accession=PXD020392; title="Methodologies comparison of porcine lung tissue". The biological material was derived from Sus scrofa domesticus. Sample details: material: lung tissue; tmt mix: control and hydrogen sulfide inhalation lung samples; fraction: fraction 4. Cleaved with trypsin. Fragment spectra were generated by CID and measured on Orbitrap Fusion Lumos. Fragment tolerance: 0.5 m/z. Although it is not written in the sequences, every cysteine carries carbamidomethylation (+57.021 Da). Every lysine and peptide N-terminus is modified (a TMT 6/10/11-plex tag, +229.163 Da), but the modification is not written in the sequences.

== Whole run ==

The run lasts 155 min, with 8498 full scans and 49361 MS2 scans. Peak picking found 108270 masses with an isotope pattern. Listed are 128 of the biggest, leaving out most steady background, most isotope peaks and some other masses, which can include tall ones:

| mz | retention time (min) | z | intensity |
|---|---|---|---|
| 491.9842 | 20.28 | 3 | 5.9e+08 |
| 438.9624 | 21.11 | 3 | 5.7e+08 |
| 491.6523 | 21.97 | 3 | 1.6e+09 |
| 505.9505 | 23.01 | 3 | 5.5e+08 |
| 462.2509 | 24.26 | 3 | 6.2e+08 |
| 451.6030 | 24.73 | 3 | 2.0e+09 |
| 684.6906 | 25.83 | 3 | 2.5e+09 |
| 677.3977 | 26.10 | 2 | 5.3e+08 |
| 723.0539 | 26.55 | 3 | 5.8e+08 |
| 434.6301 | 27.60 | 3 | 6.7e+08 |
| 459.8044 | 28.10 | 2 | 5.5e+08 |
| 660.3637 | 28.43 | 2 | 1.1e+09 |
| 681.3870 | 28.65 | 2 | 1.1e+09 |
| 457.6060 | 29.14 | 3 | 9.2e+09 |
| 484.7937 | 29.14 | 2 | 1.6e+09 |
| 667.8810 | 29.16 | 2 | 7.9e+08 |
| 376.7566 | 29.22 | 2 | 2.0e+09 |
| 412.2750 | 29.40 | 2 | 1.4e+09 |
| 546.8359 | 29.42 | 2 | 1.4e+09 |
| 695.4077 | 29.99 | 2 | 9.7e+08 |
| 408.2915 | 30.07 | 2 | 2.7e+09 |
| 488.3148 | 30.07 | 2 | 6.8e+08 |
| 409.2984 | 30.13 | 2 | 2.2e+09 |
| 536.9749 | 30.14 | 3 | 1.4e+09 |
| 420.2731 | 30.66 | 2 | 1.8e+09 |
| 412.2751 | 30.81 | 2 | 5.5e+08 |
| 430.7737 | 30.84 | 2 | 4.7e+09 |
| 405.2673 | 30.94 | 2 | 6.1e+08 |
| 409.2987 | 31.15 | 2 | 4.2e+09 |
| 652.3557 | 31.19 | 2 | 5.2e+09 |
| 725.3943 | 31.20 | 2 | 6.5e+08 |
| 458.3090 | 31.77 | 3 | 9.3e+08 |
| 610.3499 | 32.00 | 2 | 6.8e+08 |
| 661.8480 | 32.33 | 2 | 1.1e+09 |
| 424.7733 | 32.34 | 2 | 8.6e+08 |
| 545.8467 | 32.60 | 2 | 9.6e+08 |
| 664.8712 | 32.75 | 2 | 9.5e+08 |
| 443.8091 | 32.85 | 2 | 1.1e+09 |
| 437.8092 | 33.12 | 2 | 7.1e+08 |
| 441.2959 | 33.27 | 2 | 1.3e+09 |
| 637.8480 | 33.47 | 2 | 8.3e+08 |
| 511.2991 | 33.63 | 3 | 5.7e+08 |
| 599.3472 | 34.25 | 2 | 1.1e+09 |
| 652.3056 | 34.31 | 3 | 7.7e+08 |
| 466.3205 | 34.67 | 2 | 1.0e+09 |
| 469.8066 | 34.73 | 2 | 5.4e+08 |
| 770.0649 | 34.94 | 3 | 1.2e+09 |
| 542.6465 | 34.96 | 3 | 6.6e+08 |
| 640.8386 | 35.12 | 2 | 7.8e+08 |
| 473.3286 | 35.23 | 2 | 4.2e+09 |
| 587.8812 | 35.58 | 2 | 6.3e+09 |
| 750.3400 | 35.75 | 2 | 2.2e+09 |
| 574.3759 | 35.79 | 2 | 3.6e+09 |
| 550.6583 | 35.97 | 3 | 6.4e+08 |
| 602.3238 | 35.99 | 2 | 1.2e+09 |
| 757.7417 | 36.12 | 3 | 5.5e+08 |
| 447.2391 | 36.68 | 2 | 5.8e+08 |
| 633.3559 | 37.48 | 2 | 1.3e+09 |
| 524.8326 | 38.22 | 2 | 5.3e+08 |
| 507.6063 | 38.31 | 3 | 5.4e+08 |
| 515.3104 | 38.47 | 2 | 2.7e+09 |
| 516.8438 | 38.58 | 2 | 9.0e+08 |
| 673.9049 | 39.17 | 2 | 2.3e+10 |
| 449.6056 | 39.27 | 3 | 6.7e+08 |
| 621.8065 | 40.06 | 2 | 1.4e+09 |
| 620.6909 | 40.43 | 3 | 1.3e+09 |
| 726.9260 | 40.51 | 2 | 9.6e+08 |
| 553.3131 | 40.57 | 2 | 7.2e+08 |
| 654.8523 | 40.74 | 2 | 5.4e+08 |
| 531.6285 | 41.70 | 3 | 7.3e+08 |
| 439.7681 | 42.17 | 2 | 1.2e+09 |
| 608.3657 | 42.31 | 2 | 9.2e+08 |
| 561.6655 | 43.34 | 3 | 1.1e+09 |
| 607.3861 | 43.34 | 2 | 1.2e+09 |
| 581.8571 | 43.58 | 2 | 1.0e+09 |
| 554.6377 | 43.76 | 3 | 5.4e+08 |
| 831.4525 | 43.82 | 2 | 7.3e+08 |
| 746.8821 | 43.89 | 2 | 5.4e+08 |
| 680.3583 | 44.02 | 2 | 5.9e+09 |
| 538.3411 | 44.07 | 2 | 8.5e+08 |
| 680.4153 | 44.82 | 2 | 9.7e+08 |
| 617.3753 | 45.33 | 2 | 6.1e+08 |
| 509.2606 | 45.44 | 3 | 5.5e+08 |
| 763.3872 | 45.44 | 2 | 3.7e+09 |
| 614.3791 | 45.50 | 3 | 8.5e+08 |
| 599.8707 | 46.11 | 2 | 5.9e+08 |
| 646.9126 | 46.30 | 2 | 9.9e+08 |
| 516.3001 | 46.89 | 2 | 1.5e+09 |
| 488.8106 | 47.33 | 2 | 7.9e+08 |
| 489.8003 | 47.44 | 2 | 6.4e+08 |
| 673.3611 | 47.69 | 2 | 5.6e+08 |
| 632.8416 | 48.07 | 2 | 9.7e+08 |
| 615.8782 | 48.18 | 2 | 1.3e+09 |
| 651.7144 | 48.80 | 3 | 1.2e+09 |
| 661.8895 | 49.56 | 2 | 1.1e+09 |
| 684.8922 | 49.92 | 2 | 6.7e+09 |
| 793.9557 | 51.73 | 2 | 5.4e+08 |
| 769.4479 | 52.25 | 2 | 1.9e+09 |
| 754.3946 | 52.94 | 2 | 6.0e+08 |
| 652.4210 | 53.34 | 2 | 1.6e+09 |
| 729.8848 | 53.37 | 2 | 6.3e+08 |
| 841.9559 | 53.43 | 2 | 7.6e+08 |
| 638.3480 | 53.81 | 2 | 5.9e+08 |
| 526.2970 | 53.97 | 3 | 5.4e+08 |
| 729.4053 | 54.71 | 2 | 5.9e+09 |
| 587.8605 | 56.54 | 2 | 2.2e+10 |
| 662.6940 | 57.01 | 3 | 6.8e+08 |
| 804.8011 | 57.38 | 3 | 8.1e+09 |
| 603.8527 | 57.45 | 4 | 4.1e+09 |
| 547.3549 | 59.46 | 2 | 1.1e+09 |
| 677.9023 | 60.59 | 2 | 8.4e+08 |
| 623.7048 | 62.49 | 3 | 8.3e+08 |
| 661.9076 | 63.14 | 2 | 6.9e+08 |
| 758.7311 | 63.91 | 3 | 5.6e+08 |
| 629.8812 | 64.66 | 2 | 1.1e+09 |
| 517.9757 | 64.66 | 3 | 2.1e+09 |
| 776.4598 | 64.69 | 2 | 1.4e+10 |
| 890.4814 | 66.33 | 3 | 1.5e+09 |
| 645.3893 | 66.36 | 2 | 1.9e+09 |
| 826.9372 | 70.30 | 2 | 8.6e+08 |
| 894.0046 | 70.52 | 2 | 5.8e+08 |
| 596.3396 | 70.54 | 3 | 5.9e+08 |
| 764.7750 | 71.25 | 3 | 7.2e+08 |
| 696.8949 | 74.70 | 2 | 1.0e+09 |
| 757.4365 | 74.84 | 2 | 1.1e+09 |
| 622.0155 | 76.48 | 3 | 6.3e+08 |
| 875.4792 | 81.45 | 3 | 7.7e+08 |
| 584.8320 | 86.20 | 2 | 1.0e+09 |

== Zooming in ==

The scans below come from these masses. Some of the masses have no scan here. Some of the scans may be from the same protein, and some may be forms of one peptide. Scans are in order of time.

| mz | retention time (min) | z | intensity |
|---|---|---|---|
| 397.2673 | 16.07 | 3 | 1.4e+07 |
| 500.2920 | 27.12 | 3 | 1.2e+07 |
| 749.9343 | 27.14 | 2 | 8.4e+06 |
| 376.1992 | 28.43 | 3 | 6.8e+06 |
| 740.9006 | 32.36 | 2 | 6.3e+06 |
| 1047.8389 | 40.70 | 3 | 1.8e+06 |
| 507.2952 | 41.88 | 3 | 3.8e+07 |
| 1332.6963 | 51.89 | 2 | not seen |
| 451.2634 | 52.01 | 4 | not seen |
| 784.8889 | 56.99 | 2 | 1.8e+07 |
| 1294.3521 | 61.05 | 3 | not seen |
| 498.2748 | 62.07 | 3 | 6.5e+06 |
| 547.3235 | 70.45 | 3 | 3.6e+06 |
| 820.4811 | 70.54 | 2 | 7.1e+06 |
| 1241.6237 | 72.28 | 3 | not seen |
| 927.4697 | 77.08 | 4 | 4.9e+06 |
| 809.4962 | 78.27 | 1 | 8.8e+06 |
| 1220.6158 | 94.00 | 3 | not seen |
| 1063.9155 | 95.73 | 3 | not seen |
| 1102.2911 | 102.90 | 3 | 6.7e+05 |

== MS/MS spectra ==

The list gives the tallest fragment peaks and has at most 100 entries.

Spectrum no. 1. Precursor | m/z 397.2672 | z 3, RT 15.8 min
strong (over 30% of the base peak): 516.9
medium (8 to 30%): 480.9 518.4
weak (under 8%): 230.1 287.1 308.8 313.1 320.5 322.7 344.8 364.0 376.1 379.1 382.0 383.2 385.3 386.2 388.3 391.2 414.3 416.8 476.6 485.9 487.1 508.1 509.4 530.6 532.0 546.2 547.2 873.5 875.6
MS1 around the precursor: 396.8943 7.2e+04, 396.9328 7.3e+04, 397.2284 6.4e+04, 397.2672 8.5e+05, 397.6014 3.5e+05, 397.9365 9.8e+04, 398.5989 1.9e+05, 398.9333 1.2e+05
Peak identities: none made
Rank 1: none found

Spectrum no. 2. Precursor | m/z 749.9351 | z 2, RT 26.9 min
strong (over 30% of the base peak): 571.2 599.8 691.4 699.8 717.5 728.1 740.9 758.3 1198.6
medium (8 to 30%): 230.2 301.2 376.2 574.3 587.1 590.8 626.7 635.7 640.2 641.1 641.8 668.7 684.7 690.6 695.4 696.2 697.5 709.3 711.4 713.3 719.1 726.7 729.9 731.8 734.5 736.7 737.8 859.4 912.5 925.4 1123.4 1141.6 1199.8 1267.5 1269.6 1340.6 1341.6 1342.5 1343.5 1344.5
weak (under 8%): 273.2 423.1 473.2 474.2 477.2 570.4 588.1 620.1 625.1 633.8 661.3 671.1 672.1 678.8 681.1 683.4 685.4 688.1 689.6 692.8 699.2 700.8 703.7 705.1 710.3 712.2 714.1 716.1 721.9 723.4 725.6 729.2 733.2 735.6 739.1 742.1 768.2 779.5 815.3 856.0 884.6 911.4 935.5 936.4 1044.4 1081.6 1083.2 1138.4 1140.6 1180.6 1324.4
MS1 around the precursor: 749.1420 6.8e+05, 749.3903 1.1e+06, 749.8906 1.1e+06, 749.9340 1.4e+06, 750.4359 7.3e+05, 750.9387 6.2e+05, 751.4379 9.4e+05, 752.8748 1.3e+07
Peak identities:
376.2	y1 +K
477.2	y2 +T
574.3	y3 +P
661.3	y4 +S
758.3	y5 +P
859.4	y6 +T
1198.6	y10
599.8	y10 2+
301.2	b1 +A
640.2	b5
925.4	b8 +TPS
1123.4	b10 +PT
1180.6	y10-H2O
723.4	b6-H2O
273.2	a1
740.9	precursor-H2O 2+
Rank 1: APGGQTPSPTK (high)

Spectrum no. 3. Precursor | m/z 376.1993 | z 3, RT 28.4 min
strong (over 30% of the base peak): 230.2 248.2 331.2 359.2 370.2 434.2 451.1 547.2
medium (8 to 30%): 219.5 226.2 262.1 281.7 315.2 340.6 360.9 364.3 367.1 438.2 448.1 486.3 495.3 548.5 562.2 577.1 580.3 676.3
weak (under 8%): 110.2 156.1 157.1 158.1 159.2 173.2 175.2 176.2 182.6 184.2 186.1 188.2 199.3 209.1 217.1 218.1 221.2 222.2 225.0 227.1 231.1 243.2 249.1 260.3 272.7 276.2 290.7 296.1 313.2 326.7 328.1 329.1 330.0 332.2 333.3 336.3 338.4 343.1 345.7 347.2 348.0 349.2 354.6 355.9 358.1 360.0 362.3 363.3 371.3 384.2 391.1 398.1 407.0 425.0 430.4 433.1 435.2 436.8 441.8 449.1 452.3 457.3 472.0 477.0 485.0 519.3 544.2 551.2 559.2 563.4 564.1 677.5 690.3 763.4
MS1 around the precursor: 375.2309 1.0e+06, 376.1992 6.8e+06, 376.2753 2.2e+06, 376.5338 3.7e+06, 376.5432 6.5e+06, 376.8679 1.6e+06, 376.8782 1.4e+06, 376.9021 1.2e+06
Peak identities:
156.1	y1 +H
364.3	y3 +HA
451.1	y4 +S
226.2	y4 2+
580.3	y5 +E
290.7	y5 2+
347.2	y6 2+ +L
434.2	b2 +FG
547.2	b3 +L
676.3	b4 +E
763.4	b5 +S
486.3	b7 2+ +HA
281.7	y5-H2O 2+
370.2	precursor-H2O 3+
435.2	b2 iso1
452.3	y4 iso1
677.5	b4 iso1
Rank 1: FGLESHAH (high)

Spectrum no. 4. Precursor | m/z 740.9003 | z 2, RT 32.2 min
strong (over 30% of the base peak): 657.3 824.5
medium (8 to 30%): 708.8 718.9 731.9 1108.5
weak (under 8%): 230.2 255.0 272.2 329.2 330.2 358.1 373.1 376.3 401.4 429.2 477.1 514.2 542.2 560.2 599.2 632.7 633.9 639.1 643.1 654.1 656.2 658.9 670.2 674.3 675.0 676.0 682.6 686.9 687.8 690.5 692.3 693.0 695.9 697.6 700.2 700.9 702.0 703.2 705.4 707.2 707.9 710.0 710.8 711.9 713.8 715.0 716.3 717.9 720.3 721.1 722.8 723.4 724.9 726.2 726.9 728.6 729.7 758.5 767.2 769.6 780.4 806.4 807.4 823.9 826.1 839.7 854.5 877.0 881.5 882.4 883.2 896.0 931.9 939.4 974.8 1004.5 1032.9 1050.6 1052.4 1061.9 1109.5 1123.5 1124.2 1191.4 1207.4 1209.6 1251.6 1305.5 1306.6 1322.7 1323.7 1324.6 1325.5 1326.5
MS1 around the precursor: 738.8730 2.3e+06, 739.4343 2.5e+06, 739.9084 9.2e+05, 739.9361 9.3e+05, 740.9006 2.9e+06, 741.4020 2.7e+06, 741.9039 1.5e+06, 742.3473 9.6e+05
Peak identities:
373.1	y3 +TPR
599.2	y5 +PE
824.5	y8 +GPA
939.4	y9 +D
1052.4	y10 +L
1123.5	y11 +A
358.1	b1 +Q
429.2	b2 +A
542.2	b3 +L
657.3	b4 +D
882.4	b7 +GPA
1108.5	b9 +PE
1209.6	b10 +T
1306.6	b11 +P
806.4	y8-H2O
731.9	precursor-H2O 2+
1109.5	b9 iso1
Rank 1: QALDGPAPETPR (high)

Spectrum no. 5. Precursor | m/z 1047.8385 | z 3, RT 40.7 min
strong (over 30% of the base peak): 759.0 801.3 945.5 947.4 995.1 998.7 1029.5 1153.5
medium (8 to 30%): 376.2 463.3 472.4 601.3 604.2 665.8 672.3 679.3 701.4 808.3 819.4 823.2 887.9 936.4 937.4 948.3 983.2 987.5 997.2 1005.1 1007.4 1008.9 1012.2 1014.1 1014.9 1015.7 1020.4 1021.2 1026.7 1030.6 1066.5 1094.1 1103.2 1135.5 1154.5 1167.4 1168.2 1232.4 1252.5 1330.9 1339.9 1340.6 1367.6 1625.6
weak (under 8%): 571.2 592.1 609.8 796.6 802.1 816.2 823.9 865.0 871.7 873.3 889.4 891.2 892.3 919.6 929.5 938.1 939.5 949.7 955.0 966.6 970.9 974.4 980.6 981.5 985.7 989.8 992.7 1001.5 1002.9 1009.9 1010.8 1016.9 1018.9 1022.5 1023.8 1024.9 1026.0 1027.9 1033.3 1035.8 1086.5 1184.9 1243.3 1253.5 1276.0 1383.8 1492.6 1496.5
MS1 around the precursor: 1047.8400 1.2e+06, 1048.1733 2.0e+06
Peak identities:
376.2	y1 +K
463.3	y2 +S
592.1	y3 +E
679.3	y4 +S
808.3	y5 +E
937.4	y6 +E
1066.5	y7 +E
1153.5	y8 +S
1252.5	y9 +V
1367.6	y10 +D
1496.5	y11 +E
1625.6	y12 +E
970.9	y15 2+ +EAD
601.3	b6 2+
665.8	b7 2+ +E
701.4	b8 2+ +A
759.0	b9 2+ +D
823.2	b10 2+ +E
887.9	b11 2+ +E
945.5	b12 2+ +D
995.1	b13 2+ +V
1103.2	b15 2+ +SE
1167.4	b16 2+ +E
1232.4	b17 2+ +E
1339.9	b19 2+ +SE
1135.5	y8-H2O
936.4	b12-H2O 2+
1029.5	b14-H2O 2+
1094.1	b15-H2O 2+
1154.5	y8 iso1
1253.5	y9 iso1
Rank 1: KVEEEQEADEEDVSEEESESK (high)

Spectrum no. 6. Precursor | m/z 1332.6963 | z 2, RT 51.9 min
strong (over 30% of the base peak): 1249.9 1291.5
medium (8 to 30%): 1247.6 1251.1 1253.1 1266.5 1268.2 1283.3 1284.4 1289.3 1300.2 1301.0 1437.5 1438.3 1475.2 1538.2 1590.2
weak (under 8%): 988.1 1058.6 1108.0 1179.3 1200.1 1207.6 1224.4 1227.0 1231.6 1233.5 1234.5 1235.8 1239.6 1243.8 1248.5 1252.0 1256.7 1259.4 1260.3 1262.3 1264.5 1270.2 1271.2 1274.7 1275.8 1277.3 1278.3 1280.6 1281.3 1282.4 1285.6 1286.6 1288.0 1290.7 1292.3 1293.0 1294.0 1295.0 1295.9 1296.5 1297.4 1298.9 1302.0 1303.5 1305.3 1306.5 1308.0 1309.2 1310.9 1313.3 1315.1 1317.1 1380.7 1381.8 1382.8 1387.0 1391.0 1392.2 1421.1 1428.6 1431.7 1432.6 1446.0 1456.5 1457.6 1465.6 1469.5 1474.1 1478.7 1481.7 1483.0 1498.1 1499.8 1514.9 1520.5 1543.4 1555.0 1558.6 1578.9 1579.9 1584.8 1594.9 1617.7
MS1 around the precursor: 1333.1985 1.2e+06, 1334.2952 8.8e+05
Peak identities: none made
Rank 1: not identified

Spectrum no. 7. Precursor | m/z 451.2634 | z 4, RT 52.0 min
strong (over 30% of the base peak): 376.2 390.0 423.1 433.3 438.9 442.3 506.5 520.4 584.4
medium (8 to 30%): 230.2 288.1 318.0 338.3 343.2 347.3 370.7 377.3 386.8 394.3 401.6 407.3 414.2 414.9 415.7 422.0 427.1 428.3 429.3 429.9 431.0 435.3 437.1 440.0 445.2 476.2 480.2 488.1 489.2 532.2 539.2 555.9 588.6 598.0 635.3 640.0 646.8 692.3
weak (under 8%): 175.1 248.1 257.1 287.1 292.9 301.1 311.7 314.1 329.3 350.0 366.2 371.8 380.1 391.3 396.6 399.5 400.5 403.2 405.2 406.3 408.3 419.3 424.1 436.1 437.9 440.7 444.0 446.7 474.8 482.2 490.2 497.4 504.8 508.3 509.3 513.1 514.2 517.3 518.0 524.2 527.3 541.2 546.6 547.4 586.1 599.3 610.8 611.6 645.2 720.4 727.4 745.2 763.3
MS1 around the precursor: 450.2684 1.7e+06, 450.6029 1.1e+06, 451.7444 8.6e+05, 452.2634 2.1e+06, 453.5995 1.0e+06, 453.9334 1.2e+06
Peak identities:
376.2	y1 +K
438.9	y5 2+
520.4	y6 2+ +Y
555.9	y7 2+ +A
584.4	y8 2+ +G
390.0	y8 3+
433.3	y9 3+ +E
343.2	b1 +I
506.5	b2 +Y
635.3	b3 +E
692.3	b4 +G
763.3	b5 +A
532.2	b7 2+ +YH
377.3	y1 iso1
Rank 1: IYEGAYHILHK (high)

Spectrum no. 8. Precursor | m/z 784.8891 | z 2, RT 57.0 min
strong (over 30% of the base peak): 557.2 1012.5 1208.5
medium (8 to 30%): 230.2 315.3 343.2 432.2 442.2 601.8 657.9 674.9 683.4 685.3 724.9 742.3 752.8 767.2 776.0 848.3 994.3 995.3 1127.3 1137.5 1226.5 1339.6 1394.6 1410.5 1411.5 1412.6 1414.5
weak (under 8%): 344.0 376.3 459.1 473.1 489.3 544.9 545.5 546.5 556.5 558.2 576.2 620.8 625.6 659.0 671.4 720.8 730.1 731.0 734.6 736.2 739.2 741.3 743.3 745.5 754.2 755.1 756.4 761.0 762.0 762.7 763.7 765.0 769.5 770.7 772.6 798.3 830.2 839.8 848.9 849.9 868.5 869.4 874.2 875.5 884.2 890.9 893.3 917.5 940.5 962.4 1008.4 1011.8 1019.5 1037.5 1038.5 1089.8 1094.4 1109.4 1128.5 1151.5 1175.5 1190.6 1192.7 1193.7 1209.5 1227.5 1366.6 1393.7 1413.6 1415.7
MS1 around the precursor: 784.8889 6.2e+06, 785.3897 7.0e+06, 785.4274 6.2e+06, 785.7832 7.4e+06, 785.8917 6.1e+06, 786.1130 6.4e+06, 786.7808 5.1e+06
Peak identities:
432.2	y3 +AWR
884.2	y6 +YCE
1012.5	y7 +Q
1127.3	y8 +D
1226.5	y9 +V
343.2	b1 +L
442.2	b2 +V
557.2	b3 +D
685.3	b4 +Q
848.3	b5 +Y
1008.4	b6 +C
1137.5	b7 +E
1208.5	b8 +A
1394.6	b9 +W
994.3	y7-H2O
995.3	y7-NH3
315.3	a1
776.0	precursor-H2O 2+
558.2	b3 iso1
1128.5	y8 iso1
1227.5	y9 iso1
Rank 1: LVDQYCEAWR (high)

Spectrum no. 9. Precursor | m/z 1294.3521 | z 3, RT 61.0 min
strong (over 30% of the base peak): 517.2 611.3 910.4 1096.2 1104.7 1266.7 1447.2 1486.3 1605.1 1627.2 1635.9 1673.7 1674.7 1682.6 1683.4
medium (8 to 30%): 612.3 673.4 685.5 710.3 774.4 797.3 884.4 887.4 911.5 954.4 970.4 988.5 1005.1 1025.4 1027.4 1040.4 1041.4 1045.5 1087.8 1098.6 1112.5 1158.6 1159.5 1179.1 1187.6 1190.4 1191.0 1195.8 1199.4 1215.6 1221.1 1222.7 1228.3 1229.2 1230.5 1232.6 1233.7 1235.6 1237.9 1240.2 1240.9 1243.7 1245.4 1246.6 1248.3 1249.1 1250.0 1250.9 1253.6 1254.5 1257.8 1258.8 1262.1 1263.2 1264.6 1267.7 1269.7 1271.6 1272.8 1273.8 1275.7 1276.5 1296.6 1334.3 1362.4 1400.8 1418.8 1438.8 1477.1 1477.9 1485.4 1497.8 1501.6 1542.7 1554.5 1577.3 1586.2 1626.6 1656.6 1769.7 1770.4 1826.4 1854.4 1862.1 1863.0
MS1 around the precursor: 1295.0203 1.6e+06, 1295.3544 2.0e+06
Peak identities:
611.3	y6
710.3	y7 +V
797.3	y8 +S
910.4	y9 +L
1025.4	y10 +D
1112.5	y11 +S
1199.4	y12 +S
1296.6	y13 +P
1005.1	y17 2+
1040.4	y18 2+ +A
1104.7	y19 2+ +Q
1191.0	y21 2+ +GD
1362.4	y24 2+ +NQT
1418.8	y25 2+ +I
1447.2	y26 2+ +G
1497.8	y27 2+ +T
1554.5	y28 2+ +L
1605.1	y29 2+ +T
1682.6	y31 2+ +GV
517.2	b3 +TAD
673.4	b5 +GV
774.4	b6 +T
887.4	b7 +L
988.5	b8 +T
1045.5	b9 +G
1158.6	b10 +I
1272.8	b11 +N
1400.8	b12 +Q
1673.7	b15 +TGD
1486.3	b25 2+
1586.2	b27 2+ +LS
1635.9	b28 2+ +V
1770.4	b31 2+ +PGN
1854.4	b33 2+ +PA
1577.3	b27-H2O 2+
612.3	y6 iso1
911.5	y9 iso1
1159.5	b10 iso1
1273.8	b11 iso1
1674.7	b15 iso1
Rank 1: TADGVTLTGINQTGDQALQNKPSSDLSVPGNPAR (high)

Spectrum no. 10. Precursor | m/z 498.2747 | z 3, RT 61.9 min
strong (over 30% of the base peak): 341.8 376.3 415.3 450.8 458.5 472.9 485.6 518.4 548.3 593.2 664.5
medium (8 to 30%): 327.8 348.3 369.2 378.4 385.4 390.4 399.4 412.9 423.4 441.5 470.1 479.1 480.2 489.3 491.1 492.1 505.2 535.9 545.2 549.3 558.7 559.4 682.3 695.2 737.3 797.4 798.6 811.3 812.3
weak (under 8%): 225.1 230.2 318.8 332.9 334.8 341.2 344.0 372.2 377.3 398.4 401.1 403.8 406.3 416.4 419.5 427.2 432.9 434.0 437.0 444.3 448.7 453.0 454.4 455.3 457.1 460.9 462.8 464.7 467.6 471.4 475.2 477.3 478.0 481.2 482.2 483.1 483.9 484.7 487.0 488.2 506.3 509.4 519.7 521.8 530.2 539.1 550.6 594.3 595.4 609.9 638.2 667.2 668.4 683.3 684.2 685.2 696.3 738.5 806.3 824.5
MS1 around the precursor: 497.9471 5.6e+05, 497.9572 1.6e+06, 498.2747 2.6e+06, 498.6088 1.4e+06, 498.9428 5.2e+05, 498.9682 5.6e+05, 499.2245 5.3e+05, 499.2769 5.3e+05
Peak identities:
423.4	y3 +FTR
593.2	y5 +GL
811.3	y7 +FA
518.4	y9 2+ +SH
545.2	b3 +LDS
682.3	b4 +H
341.8	b4 2+
415.3	b5 2+ +F
450.8	b6 2+ +A
479.1	b7 2+ +G
535.9	b8 2+ +L
470.1	b7-H2O 2+
594.3	y5 iso1
683.3	b4 iso1
812.3	y7 iso1
Rank 1: LDSHFAGLFTR (high)

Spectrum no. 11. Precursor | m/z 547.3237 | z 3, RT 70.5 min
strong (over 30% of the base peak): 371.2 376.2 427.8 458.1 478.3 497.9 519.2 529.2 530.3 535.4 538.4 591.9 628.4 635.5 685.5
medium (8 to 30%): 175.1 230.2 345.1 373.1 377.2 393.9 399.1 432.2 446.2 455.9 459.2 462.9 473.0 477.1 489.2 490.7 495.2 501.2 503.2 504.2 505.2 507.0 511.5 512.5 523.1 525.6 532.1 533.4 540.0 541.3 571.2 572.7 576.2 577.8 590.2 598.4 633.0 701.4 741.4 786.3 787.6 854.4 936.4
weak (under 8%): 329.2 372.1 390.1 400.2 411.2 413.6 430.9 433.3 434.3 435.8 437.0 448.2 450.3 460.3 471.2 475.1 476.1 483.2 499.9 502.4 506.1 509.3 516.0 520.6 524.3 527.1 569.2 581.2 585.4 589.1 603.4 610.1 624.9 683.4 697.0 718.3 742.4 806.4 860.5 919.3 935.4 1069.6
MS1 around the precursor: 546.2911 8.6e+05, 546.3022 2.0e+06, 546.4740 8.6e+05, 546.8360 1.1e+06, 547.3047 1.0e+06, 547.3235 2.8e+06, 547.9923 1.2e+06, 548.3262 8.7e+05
Peak identities:
175.1	y1 +R
371.2	y3 +PV
458.1	y4 +S
571.2	y5 +I
685.5	y7 +GG
786.3	y8 +T
393.9	y8 2+
450.3	y9 2+ +I
741.4	b5
854.4	b6 +I
478.3	b7 2+ +T
1069.6	b9 +GG
535.4	b9 2+
591.9	b10 2+ +I
635.5	b11 2+ +S
495.2	b3-H2O
497.9	b8-H2O 2+ or y10-H2O 2+
507.0	y10 2+ or b8 2+
628.4	y6 or b4
372.1	y3 iso1
459.2	y4 iso1
742.4	b5 iso1
Rank 1: SPVDIITGGISPVR (high)

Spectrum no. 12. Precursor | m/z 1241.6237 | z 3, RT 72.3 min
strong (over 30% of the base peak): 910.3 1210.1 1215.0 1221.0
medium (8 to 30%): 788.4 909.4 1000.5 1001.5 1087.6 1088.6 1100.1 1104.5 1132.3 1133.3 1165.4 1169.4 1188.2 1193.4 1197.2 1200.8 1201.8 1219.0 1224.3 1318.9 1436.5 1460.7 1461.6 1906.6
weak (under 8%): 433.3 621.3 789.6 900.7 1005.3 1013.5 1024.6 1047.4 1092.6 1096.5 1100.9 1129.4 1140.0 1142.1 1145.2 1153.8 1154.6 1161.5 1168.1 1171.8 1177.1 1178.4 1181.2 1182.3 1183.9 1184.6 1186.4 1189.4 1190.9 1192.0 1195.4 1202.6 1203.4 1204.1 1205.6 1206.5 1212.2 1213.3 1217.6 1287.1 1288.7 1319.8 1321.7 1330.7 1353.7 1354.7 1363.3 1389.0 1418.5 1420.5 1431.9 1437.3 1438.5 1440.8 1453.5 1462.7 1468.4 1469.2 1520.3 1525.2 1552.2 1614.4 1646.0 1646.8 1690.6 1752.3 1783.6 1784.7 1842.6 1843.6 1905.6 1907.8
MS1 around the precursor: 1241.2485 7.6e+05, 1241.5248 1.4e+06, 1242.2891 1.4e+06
Peak identities:
433.3	y2 +GK
788.4	y5 +ILE
1000.5	y7 +PD
1087.6	y8 +S
1200.8	y9 +L
1460.7	y11 +PY
909.4	y12 2+ +K
1104.5	y16 2+
1153.8	y17 2+ +V
621.3	b3 +DIY
1905.6	b14
1132.3	b15 2+ +K
1318.9	b18 2+ +PYL
1461.6	y22-NH3 2+ or y22-H2O 2+
1001.5	y7 iso1
1088.6	y8 iso1
Rank 1: DIYYNNM(ox)EEVCGGDKPYLSPDILEGK (fairly high)

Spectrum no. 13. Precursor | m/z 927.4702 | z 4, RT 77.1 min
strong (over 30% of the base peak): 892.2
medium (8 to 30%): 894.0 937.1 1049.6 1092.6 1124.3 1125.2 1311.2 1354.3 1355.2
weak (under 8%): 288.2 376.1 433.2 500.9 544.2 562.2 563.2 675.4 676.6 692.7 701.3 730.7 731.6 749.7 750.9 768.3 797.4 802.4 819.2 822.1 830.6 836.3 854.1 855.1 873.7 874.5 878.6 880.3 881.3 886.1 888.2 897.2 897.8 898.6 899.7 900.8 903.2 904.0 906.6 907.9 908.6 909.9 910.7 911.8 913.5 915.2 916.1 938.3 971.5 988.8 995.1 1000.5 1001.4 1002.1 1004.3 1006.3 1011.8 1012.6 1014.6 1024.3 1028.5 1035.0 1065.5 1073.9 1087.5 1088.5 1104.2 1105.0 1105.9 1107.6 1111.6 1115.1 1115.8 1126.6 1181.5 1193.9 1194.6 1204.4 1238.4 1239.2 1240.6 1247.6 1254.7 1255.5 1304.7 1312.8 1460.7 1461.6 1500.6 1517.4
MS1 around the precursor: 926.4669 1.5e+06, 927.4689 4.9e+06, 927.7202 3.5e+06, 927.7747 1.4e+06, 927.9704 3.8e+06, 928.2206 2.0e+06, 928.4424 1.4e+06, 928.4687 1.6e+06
Relative to scan 12, this peptide measures about 16.00 Da lighter. Recurring here: that scan's y2, y7 and y8. Moved by the same mass, divided by the ion's charge: that scan's b15 2+ to 1124.3.
Peak identities:
376.1	y1 +K
433.2	y2 +G
562.2	y3 +E
675.4	y4 +L
1000.5	y7 +PDI
1087.5	y8 +S
937.1	y21 3+
1500.6	b10
1124.3	b15 2+
1354.3	b19 2+
880.3	b5-H2O
563.2	y3 iso1
676.6	y4 iso1
1001.4	y7 iso1
Rank 1: DIYYNNMEEVCGGDKPYLSPDILEGK (high)

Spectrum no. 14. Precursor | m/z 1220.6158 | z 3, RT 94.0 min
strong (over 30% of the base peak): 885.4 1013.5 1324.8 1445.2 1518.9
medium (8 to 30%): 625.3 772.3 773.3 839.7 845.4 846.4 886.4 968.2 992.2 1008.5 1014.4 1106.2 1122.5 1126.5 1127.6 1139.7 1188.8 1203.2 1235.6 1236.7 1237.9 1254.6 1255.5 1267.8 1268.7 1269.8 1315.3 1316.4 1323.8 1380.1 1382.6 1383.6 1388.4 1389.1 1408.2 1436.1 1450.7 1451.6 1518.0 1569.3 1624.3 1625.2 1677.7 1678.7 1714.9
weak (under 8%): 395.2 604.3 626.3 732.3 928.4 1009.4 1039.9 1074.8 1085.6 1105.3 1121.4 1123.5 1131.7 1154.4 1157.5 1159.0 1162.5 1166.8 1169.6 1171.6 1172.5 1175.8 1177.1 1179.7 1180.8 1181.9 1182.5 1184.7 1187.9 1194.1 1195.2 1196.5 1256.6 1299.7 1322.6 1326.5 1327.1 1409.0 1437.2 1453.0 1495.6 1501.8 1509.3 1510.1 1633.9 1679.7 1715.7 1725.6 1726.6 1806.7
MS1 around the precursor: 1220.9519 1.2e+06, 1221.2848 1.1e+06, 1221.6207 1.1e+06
Peak identities:
395.2	y3 +YGR
625.3	y5 +TE
772.3	y6 +F
885.4	y7 +L
1013.5	y8 +Q
1126.5	y9 +L
1254.6	y10 +Q
1382.6	y11 +Q
1495.6	y12 +L
992.2	y16 2+
1169.6	y19 2+ +QNI
1408.2	y23 2+
604.3	b4
732.3	b5 +Q
845.4	b6 +I
1008.5	b7 +Y
1122.5	b8 +N
1235.6	b9 +L
1322.6	b10 +S
1450.7	b11 +Q
968.2	b15 2+
1139.7	b18 2+ +DDL
1267.8	b20 2+ +QQ
1388.4	b22 2+ +LQ
1445.2	b23 2+ +L
1714.9	b27 2+
1315.3	b21-H2O 2+
1509.3	b24-H2O 2+
1624.3	b26-H2O 2+
626.3	y5 iso1
773.3	y6 iso1
846.4	b6 iso1
886.4	y7 iso1
1009.4	b7 iso1
1014.4	y8 iso1
1123.5	b8 iso1
1236.7	b9 iso1
1255.5	y10 iso1
1383.6	y11 iso1
1451.6	b11 iso1
Rank 1: TSSVQIYNLSQNIQEDDLQQLQLFTEYGR (high)

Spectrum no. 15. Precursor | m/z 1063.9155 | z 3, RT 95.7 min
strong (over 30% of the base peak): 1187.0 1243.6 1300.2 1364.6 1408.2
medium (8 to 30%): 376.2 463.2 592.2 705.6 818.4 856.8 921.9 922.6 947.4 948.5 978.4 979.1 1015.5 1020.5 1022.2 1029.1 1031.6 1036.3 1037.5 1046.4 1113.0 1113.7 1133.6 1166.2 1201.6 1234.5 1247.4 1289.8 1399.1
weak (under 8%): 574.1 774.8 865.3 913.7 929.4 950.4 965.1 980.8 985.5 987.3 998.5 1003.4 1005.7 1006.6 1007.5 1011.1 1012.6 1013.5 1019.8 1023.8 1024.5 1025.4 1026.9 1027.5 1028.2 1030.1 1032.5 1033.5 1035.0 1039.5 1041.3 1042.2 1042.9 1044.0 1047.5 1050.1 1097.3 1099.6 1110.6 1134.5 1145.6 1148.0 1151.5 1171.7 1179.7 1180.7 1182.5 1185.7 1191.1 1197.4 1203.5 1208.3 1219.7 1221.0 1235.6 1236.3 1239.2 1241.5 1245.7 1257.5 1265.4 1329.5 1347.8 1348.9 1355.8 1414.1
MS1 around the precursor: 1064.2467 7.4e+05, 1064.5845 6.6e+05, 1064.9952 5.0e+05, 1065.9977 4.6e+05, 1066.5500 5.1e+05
Peak identities:
376.2	y1 +K
463.2	y2 +S
592.2	y3 +E
705.6	y4 +L
818.4	y5 +L
947.4	y6 +E
1046.4	y7 +V
1133.6	y8 +S
1234.5	y9 +T
1347.8	y10 +I
1006.6	y16 2+
921.9	b15 2+
978.4	b16 2+ +I
1029.1	b17 2+ +T
1187.0	b20 2+ +SVE
1243.6	b21 2+ +L
1364.6	b23 2+ +LE
1408.2	b24 2+ +S
929.4	y6-H2O
1031.6	b8-H2O
1113.0	b19-H2O 2+
1020.5	b17-NH3 2+ or b17-H2O 2+
1399.1	b24-NH3 2+ or b24-H2O 2+
1047.5	y7 iso1
1134.5	y8 iso1
1235.6	y9 iso1
1348.9	y10 iso1
Rank 1: EAVVHGLNESEATYLITSVELLESK (high)

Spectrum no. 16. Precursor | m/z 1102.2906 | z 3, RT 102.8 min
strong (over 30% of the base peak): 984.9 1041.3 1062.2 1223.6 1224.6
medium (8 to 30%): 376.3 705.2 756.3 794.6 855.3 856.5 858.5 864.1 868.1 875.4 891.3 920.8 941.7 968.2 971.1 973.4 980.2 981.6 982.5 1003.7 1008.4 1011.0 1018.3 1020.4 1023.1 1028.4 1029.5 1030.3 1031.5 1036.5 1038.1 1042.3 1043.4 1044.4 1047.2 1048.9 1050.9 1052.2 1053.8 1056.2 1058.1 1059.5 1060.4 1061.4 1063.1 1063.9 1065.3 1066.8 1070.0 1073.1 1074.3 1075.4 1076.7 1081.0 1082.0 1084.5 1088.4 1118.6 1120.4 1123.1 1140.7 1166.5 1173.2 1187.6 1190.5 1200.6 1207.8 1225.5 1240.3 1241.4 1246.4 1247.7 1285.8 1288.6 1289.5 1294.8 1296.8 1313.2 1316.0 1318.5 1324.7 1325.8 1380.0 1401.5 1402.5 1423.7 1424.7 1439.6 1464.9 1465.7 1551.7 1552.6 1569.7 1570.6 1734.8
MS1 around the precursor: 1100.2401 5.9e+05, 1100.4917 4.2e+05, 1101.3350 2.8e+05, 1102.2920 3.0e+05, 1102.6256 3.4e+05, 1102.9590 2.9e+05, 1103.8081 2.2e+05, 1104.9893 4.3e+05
Peak identities:
376.3	y1 +K
858.5	y6
973.4	y7 +D
1088.4	y8 +D
1187.6	y9 +V
1324.7	y10 +H
1734.8	y14
868.1	y14 2+
968.2	y16 2+ +SL
756.3	b5
855.3	b6 +V
1569.7	b13
1223.6	b21 2+
1439.6	b12-NH3
1423.7	y11 or y25 2+
856.5	b6 iso1
1325.8	y10 iso1
1570.6	b13 iso1
Rank 1: EVANLVQDTLGSLPTIVHVDDALQAVK picked at isotope +1 (high)

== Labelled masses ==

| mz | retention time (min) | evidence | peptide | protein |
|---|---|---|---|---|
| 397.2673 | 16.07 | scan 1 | not assigned | - |
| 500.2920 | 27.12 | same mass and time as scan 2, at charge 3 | APGGQTPSPTK | CAP2 |
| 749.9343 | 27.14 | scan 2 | APGGQTPSPTK | CAP2 |
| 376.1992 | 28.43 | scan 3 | FGLESHAH | ABCF1 |
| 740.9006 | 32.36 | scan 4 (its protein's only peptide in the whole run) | QALDGPAPETPR | ABCB8 (rests on one peptide) |
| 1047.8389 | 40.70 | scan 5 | KVEEEQEADEEDVSEEESESK | TMX1 |
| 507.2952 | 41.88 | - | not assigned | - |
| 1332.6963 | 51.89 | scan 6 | not assigned | - |
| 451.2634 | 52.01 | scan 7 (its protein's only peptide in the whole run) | IYEGAYHILHK | MGLL (rests on one peptide) |
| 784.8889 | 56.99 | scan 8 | LVDQYCEAWR | Collagen alpha-1(XV) chain (A0A480QLU3) |
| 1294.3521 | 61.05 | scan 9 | TADGVTLTGINQTGDQALQNKPSSDLSVPGNPAR | PACSIN2 |
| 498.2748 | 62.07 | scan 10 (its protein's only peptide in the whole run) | LDSHFAGLFTR | TRIM47 (rests on one peptide) |
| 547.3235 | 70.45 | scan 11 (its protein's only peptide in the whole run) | SPVDIITGGISPVR | LRBA (rests on one peptide) |
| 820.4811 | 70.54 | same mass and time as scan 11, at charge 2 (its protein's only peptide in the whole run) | SPVDIITGGISPVR | LRBA (rests on one peptide) |
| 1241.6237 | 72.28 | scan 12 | DIYYNNM(ox)EEVCGGDKPYLSPDILEGK | ATL3 |
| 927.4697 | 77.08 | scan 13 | DIYYNNMEEVCGGDKPYLSPDILEGK | ATL3 |
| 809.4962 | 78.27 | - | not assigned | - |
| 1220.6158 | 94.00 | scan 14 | TSSVQIYNLSQNIQEDDLQQLQLFTEYGR | ATL3 |
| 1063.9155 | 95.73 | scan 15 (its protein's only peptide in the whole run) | EAVVHGLNESEATYLITSVELLESK | ACSL4 (rests on one peptide) |
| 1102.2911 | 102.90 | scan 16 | EVANLVQDTLGSLPTIVHVDDALQAVK picked at isotope +1 | DOCK4 |

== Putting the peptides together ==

- Scans 12, 13 and 14: 2 peptides of Atlastin GTPase 3 (ATL3, A0A0B8RTX1). These scans cover residues 166-194 and 361-386 of its 541 residues.